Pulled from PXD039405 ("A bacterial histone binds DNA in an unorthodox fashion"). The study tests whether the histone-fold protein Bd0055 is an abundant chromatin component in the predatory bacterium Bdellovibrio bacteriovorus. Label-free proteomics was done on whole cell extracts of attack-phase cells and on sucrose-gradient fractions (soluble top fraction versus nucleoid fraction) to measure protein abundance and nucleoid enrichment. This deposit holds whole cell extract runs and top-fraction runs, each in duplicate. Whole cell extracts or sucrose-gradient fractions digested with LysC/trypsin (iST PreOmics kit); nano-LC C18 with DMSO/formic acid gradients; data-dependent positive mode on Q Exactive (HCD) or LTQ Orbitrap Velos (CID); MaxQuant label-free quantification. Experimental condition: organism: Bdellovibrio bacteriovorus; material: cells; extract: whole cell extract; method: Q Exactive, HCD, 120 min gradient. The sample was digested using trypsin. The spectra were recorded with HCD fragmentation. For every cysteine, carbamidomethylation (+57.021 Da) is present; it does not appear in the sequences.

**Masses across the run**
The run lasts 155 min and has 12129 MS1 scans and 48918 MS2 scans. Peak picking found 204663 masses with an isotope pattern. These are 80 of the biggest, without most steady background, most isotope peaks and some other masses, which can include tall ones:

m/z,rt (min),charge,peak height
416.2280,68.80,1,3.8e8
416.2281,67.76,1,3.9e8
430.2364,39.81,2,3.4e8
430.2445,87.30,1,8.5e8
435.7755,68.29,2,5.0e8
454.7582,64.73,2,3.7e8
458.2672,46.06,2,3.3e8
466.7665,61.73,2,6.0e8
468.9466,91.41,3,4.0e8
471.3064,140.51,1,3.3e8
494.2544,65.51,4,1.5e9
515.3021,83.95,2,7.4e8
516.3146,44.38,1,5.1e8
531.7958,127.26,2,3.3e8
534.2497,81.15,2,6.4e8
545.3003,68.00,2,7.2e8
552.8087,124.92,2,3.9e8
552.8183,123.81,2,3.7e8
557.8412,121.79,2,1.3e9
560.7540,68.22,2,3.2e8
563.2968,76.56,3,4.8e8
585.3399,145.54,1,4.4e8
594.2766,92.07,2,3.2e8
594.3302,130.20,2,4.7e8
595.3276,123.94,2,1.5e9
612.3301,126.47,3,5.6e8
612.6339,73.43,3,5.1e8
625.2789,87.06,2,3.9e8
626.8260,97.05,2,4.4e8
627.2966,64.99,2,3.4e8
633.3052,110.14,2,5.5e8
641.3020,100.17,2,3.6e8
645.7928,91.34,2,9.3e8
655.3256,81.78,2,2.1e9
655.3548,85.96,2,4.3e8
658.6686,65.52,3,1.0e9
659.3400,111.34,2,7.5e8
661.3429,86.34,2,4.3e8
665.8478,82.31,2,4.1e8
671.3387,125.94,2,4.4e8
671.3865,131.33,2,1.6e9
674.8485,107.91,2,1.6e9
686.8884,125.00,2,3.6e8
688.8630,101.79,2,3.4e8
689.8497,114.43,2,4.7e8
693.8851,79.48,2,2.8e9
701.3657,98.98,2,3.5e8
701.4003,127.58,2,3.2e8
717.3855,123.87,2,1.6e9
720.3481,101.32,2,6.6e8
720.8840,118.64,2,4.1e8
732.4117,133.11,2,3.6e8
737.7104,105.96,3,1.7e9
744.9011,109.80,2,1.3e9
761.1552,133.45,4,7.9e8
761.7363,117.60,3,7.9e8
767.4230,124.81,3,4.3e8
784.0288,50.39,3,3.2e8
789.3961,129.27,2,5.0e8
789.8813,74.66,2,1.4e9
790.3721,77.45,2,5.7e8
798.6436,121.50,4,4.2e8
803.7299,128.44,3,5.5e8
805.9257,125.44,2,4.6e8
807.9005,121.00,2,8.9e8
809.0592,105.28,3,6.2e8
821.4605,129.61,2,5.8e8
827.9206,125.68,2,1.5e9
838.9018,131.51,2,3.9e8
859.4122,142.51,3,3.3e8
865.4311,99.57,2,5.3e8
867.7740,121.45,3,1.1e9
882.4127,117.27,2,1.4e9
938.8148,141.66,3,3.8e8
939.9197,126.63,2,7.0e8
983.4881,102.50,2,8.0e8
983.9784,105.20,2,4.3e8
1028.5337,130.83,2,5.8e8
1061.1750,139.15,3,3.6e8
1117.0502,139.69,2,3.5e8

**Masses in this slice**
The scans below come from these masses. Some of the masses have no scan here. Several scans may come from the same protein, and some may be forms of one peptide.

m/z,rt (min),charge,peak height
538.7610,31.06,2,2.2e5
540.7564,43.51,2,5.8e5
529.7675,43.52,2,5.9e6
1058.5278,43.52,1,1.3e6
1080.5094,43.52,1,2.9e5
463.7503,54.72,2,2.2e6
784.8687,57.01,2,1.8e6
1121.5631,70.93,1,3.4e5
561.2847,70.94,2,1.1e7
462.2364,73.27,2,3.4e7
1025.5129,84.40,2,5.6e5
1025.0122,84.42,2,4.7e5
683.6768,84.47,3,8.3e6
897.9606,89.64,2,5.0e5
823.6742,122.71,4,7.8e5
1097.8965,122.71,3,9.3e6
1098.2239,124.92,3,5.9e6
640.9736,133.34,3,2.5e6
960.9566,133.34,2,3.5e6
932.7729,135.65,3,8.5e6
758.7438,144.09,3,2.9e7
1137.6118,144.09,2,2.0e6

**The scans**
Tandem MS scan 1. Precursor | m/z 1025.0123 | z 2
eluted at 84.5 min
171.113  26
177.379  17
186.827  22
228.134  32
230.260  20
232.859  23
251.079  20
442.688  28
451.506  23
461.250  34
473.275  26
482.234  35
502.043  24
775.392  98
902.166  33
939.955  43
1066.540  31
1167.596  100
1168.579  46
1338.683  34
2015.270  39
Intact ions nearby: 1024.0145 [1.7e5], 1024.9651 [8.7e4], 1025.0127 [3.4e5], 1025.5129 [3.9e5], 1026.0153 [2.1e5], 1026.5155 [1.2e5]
Best hit: GLAGSGGPDGITGPHSNIWQK [good, 90%]
Peaks accounted for:
171.113 b2
228.134 NI internal
461.250 y3
482.234 b7-H2O
775.392 y14^2
939.955 y19^2
1066.540 y9
1167.596 y10

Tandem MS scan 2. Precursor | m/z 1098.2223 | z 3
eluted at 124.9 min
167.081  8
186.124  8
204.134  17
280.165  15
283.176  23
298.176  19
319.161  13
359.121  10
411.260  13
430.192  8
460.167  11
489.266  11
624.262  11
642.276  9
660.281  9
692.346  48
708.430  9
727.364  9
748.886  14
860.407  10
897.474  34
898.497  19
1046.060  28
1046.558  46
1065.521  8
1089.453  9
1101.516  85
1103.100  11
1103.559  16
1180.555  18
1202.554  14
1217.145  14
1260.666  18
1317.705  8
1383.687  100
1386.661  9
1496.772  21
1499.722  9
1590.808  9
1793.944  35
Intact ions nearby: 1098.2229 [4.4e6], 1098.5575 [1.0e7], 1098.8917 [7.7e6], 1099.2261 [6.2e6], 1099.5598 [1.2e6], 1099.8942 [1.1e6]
Best hit: LSTN(+0.98)GADLSGGDLPSLPSILPGKPGSGGAGEAVDGK [fair, 80%]
Peaks accounted for:
186.124 y2-H2O
204.134 y2
280.165 LPS-H2O internal
283.176 PGK internal
298.176 LPS internal
319.161 y3
359.121 N(+0.98)GAD internal
411.260 LPSL internal
489.266 y5
642.276 b7-H2O
660.281 b7
692.346 y16^2
748.886 y17^2
860.407 b9
897.474 y20^2
1046.060 y23^2
1046.558 y23^2 13C
1101.516 y13
1202.554 b13
1217.145 b26^2
1260.666 y28^2
1383.687 y16
1496.772 y17
1499.722 b16
1793.944 y20

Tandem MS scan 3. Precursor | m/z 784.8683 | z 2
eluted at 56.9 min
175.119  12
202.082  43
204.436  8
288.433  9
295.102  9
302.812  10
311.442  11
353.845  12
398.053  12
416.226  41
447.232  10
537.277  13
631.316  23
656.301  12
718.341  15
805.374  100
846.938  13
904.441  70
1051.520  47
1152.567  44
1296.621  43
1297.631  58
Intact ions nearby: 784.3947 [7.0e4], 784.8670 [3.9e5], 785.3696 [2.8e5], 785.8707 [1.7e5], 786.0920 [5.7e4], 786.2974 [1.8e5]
Best hit: NSAGSTFVSSTNPGSR [firm, 99%]
Peaks accounted for:
175.119 y1
202.082 b2
416.226 y4
631.316 y6
718.341 y7
805.374 y8
904.441 y9
1051.520 y10
1152.567 y11
1296.621 y13
1297.631 y13 13C

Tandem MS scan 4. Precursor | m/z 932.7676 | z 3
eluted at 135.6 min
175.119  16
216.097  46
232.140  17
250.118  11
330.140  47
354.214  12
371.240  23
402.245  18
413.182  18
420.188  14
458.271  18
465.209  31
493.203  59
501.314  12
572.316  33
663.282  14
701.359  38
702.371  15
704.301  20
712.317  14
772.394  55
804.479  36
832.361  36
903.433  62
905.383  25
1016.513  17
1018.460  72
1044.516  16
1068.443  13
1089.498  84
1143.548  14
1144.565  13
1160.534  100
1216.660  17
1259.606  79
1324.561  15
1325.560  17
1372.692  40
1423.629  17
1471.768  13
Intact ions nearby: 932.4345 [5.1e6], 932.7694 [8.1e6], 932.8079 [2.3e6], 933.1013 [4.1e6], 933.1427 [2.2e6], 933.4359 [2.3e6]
Best hit: SQNYPEWYQQVIVAADMAENSPVR as its M+1 isotope [good, 85%]
Peaks accounted for:
175.119 y1
216.097 b2
330.140 b3
354.214 y3-NH3
371.240 y3
413.182 PEW internal
420.188 YQQ internal
458.271 y4
465.209 a4
493.203 b4
572.316 y5
701.359 y6
704.301 PEWYQ internal
772.394 y7
832.361 PEWYQQ internal
903.433 y8
905.383 b7
1018.460 y9
1068.443 b8
1089.498 y10
1143.548 y20-NH3^2
1160.534 y11
1259.606 y12
1324.561 b10
1325.560 b10 13C
1372.692 y13
1423.629 b11
1471.768 y14

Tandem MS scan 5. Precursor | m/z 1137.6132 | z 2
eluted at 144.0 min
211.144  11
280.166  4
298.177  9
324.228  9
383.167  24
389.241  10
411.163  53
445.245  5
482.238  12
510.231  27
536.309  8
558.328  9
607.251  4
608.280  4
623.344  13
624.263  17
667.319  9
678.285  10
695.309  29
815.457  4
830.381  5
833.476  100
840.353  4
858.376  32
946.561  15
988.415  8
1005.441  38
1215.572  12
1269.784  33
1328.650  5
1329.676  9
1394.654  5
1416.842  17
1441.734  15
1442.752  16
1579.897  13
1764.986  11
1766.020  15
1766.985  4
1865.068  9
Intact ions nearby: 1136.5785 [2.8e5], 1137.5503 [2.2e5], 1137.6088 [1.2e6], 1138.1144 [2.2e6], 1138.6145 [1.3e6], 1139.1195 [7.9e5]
Best hit: DTGHVNAYFPLLIPLSFLEK [firm, 99%]
Peaks accounted for:
211.144 PL internal
280.166 PLS-H2O internal
298.177 PLS internal
324.228 PLL internal
383.167 a4
389.241 y3
411.163 b4
445.245 PLSF internal
482.238 a5
510.231 b5
536.309 y4
558.328 PLSFL internal
607.251 b6-NH3
623.344 y5
624.263 b6
667.319 a7
678.285 b7-NH3
695.309 b7
815.457 y7-H2O
830.381 a8
833.476 y7
840.353 b8-H2O
858.376 b8
946.561 y8
988.415 b9-NH3
1005.441 b9
1215.572 b11
1269.784 y11
1328.650 b12
1416.842 y12
1441.734 b13
1579.897 y13
1764.986 y15

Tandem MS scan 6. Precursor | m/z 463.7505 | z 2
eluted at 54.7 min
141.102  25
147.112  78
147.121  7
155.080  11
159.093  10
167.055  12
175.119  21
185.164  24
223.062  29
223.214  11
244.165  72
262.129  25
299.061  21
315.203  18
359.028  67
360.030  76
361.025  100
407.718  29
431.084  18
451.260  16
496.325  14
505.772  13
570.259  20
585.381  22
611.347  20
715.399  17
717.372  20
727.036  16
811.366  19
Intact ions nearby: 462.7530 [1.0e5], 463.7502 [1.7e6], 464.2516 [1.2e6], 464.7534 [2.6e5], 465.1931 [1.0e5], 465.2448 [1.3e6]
Best hit: GPGAESAIPK [fair, 70%]
Peaks accounted for:
147.112 y1
155.080 b2
244.165 y2
570.259 b7
715.399 y7

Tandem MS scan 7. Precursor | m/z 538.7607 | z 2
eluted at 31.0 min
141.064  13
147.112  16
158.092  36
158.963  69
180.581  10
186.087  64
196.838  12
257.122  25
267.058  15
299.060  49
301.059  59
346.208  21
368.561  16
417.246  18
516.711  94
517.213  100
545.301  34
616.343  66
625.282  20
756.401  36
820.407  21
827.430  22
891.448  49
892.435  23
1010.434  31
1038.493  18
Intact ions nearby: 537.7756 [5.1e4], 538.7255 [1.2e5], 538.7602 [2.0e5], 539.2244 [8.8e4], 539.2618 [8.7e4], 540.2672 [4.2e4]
Best hit: NAAGM(+15.99)AGAAGAAK [firm, 99%]
Peaks accounted for:
147.112 y1
158.092 a2
186.087 b2
257.122 b3
346.208 y4
417.246 y5
545.301 y7
616.343 y8
756.401 y10-CH4SO
820.407 y10
891.448 y11

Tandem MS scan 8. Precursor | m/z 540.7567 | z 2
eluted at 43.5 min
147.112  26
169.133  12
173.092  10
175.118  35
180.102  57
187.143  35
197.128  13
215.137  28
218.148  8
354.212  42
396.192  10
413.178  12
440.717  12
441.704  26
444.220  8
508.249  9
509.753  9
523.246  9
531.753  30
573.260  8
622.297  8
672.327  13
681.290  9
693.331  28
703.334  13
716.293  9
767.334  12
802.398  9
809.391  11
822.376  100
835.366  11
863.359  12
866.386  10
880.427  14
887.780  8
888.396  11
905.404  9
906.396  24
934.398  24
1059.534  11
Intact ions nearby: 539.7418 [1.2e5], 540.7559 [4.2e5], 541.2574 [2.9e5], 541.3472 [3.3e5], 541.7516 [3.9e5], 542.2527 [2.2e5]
Best hit: EAAHVEGFAK with a sodium ion in place of a proton (+21.982 Da) (unlocalised) [good, 90%]
Peaks accounted for:
147.112 y1
173.092 a2
218.148 y2
396.192 y7-H2O^2
440.717 y8^2
508.249 b5
531.753 precursor-H2O^2
573.260 y5
672.327 y6
716.293 b7
809.391 y7
835.366 a8
863.359 b8
880.427 y8
934.398 b9

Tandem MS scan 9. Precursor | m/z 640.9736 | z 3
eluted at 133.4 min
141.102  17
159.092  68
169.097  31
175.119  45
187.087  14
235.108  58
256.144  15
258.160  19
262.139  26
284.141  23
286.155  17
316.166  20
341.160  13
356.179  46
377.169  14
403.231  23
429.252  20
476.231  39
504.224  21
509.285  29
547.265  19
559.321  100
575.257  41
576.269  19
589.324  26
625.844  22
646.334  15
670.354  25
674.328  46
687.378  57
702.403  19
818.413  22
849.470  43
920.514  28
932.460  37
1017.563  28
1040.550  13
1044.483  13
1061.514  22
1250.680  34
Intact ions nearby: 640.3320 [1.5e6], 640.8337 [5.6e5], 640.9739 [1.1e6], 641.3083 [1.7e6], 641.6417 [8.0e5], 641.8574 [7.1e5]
Best hit: PWGYAVWENMQGVLDR [firm, 99%]
Peaks accounted for:
159.092 Imm-W
175.119 y1
235.108 YA internal
256.144 a2
258.160 VW-CO internal
284.141 b2
286.155 VW internal
341.160 b3
403.231 y3
476.231 a4
504.224 b4
547.265 a5
559.321 y5
575.257 b5
646.334 a6
670.354 y6-NH3
674.328 b6
687.378 y6
818.413 y7
932.460 y8
1044.483 y9-NH3
1061.514 y9

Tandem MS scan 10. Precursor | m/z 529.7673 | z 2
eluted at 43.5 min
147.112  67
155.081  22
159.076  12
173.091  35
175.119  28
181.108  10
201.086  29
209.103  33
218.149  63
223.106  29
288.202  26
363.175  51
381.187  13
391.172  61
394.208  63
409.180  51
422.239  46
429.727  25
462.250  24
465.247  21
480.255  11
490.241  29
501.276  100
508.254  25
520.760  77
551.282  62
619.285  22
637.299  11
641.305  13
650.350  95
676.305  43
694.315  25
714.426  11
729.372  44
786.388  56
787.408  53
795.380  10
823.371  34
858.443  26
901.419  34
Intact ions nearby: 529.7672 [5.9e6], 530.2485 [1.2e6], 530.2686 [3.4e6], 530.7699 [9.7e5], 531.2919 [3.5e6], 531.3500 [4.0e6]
Against scan 8, the neutral mass is about 21.98 Da lighter. Recurring here: scan 8's b5, y1 and y2. Moved by the same mass: that scan's b7 to 694.315, y5 to 551.282, y6 to 650.350, y7 to 787.408, y8 to 858.443.
Best hit: EAAHVEGFAK [firm, 99%]
Peaks accounted for:
147.112 y1
173.091 a2
181.108 AH-CO internal
201.086 b2
209.103 AH internal
218.149 y2
381.187 a4
391.172 b4-H2O
394.208 y7^2
409.180 b4
422.239 y4
429.727 y8^2
465.247 y9^2
480.255 a5
490.241 b5-H2O
508.254 b5
520.760 precursor-H2O^2
551.282 y5
619.285 b6-H2O
637.299 b6
650.350 y6
676.305 b7-H2O
694.315 b7
787.408 y7
823.371 b8-H2O
858.443 y8

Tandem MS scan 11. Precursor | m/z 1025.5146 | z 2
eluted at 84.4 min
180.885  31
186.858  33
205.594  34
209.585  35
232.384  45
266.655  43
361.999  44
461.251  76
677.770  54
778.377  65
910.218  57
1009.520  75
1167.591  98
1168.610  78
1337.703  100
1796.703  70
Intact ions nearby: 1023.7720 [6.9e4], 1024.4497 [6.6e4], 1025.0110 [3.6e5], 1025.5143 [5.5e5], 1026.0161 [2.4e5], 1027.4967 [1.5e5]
Best hit: GLAGSGGPDGITGPHSNIWQK as its M+1 isotope [tentative, 60%]
Peaks accounted for:
461.251 y3
1009.520 y8
1167.591 y10
1337.703 y12

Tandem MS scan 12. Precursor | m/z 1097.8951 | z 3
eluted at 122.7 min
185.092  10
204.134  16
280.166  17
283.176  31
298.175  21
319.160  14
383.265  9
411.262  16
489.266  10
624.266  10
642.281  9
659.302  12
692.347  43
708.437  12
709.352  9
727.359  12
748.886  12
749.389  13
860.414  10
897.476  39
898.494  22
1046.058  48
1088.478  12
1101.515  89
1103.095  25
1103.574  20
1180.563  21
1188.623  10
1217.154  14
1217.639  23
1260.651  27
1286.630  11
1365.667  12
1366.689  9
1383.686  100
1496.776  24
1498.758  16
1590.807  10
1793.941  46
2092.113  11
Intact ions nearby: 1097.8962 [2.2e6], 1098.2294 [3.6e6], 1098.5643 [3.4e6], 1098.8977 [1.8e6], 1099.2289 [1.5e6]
Best hit: LSTNGADLSGGDLPSLPSILPGKPGSGGAGEAVDGK [good, 90%]
Peaks accounted for:
185.092 PS internal
204.134 y2
280.166 LPS-H2O internal
283.176 PGK internal
298.175 LPS internal
319.160 y3
411.262 LPSL internal
489.266 y5
642.281 b7-NH3
659.302 b7
692.347 y16^2
748.886 y17^2
749.389 y17^2 13C
860.414 y10
897.476 y20^2
1046.058 y23^2
1088.478 b12
1101.515 y13
1188.623 y26^2
1217.154 y27^2
1260.651 y28^2
1286.630 y15
1365.667 y16-H2O
1383.686 y16
1496.776 y17
1498.758 b16
1793.941 y20

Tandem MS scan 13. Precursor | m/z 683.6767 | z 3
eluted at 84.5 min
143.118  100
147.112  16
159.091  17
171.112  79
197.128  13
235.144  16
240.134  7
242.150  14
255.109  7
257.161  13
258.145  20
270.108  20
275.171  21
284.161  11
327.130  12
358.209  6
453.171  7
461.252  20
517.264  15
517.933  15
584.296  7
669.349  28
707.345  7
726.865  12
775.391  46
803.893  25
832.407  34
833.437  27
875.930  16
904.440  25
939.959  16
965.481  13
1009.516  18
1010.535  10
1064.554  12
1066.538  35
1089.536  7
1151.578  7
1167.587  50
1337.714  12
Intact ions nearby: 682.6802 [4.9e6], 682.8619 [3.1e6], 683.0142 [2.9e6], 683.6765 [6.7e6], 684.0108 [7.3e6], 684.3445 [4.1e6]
The same neutral mass as scan 1, at another charge and at about the same time. Recurring here: that scan's b2, y3, y9, y10, y14^2 and y19^2.
Best hit: GLAGSGGPDGITGPHSNIWQK [firm, 99%]
Peaks accounted for:
143.118 a2
147.112 y1
159.091 Imm-W
171.112 b2
242.150 b3
257.161 y2-H2O
258.145 y2-NH3
270.108 GPD internal
275.171 y2
327.130 GGPD internal
461.252 y3
584.296 y10^2
669.349 y12^2
726.865 y13^2
775.391 y14^2
803.893 y15^2
832.407 y16^2
875.930 y17^2
904.440 y18^2
939.959 y19^2
965.481 b12-H2O
1009.516 y8
1066.538 y9
1167.587 y10
1337.714 y12

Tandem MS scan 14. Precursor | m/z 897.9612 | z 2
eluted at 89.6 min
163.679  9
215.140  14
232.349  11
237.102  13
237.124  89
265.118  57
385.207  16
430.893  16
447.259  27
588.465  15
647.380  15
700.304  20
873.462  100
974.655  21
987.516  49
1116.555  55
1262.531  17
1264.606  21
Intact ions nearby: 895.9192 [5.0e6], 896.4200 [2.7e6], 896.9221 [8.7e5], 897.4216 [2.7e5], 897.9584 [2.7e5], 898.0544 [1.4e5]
Best hit: LTSTYLENPETVSVNK [good, 90%]
Peaks accounted for:
215.140 b2
237.124 TY-CO internal
265.118 TY internal
385.207 b4-H2O
447.259 y4
647.380 y6
873.462 y8
987.516 y9
1116.555 y10

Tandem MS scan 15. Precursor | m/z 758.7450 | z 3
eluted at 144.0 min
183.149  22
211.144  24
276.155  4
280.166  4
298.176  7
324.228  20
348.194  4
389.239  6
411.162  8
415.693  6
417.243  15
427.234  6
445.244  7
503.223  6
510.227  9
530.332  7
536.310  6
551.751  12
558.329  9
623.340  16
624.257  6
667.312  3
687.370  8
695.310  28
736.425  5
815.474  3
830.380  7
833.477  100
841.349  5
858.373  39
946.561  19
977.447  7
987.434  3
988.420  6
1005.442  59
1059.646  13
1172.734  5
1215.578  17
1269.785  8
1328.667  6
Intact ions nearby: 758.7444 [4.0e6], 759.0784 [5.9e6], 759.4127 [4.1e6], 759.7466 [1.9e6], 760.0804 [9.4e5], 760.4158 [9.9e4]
Same neutral mass as scan 5, at another charge and at about the same time. Recurring here: that scan's b11, b12, y3, y4, y5, y7, y8 and y11.
Best hit: DTGHVNAYFPLLIPLSFLEK [firm, 99%]
Peaks accounted for:
183.149 PL-CO internal
211.144 PL internal
276.155 y2
280.166 PLS-H2O internal
298.176 PLS internal
324.228 PLL internal
348.194 LSF internal
389.239 y3
411.162 b4
417.243 y7^2
445.244 PLSF internal
503.223 b9^2
510.227 b5
536.310 y4
551.751 b10^2
558.329 PLSFL internal
623.340 y5
667.312 a7
687.370 PLSFLE internal
695.310 b7
736.425 y6
815.474 y7-H2O
830.380 a8
833.477 y7
841.349 b8-NH3
858.373 b8
946.561 y8
977.447 a9
987.434 b9-H2O
988.420 b9-NH3
1005.442 b9
1059.646 y9
1172.734 y10
1215.578 b11
1269.785 y11
1328.667 b12

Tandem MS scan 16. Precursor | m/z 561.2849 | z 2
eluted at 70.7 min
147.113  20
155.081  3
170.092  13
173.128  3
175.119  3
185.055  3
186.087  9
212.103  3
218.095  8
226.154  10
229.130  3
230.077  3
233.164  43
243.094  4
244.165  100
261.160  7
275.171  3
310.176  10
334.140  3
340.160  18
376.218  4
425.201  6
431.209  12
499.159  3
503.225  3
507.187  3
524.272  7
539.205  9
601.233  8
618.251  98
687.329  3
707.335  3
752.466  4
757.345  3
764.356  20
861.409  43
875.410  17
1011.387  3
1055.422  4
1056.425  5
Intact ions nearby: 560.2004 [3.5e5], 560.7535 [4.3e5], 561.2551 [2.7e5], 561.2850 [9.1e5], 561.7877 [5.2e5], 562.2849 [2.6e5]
Best hit: FLPGGQYDPK [firm, 99%]
Peaks accounted for:
147.113 y1
155.081 PG internal
186.087 GQ internal
212.103 PGG internal
226.154 y2-H2O
233.164 a2
244.165 y2
261.160 b2
340.160 PGGQ internal
431.209 y8^2
503.225 PGGQY internal
618.251 PGGQYD internal
707.335 y6
764.356 y7
861.409 y8

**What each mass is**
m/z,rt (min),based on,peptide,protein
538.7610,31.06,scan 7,NAAGM(+15.99)AGAAGAAK,Uncharacterized protein (Q6MQE4)
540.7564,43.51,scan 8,"EAAHVEGFAK plus a sodium ion in place of a proton (+21.982 Da), site not determined",proS
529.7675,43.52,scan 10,EAAHVEGFAK,proS
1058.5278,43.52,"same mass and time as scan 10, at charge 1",EAAHVEGFAK,proS
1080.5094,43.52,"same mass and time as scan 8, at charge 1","EAAHVEGFAK, carrying a sodium ion in place of a proton (+21.982 Da) at an undetermined site",proS
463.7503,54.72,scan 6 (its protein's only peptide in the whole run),GPGAESAIPK (uncertain),"DUF3750 domain-containing protein (A0A150WP39), if the peptide is right (rests on one peptide)"
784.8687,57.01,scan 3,NSAGSTFVSSTNPGSR,Uncharacterized protein (Q6MQE4)
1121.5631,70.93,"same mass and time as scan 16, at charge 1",FLPGGQYDPK,Uncharacterized protein (Q6MQE4)
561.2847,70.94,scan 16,FLPGGQYDPK,Uncharacterized protein (Q6MQE4)
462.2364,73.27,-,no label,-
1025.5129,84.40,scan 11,GLAGSGGPDGITGPHSNIWQK as its M+1 isotope (uncertain),"Uncharacterized protein (Q6MQE4), if the peptide is right"
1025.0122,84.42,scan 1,GLAGSGGPDGITGPHSNIWQK,Uncharacterized protein (Q6MQE4)
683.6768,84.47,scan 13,GLAGSGGPDGITGPHSNIWQK,Uncharacterized protein (Q6MQE4)
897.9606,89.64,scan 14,LTSTYLENPETVSVNK,deaD
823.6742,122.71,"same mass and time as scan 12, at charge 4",LSTNGADLSGGDLPSLPSILPGKPGSGGAGEAVDGK,Uncharacterized protein (Q6MQE4)
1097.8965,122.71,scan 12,LSTNGADLSGGDLPSLPSILPGKPGSGGAGEAVDGK,Uncharacterized protein (Q6MQE4)
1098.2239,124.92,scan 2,LSTN(+0.98)GADLSGGDLPSLPSILPGKPGSGGAGEAVDGK (uncertain),"Uncharacterized protein (Q6MQE4), if the peptide is right"
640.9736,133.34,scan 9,PWGYAVWENMQGVLDR,proS
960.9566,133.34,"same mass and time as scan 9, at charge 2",PWGYAVWENMQGVLDR,proS
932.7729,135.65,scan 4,SQNYPEWYQQVIVAADMAENSPVR as its M+1 isotope,proS
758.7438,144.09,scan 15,DTGHVNAYFPLLIPLSFLEK,proS
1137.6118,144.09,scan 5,DTGHVNAYFPLLIPLSFLEK,proS

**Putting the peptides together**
- Scans 1, 3, 7, 12, 13 and 16: 5 peptides of Uncharacterized protein (Bd0527, Q6MQE4). These scans cover residues 226-277, 335-347, 357-366 and 369-389 of its 403 residues. Scans 2 and 11 may belong here too.
- Scans 4, 5, 8, 9, 10 and 15: 4 peptides of Proline--tRNA ligase (proS, Q6MIW2). These scans cover residues 11-34, 41-56 and 60-89 of its 499 residues.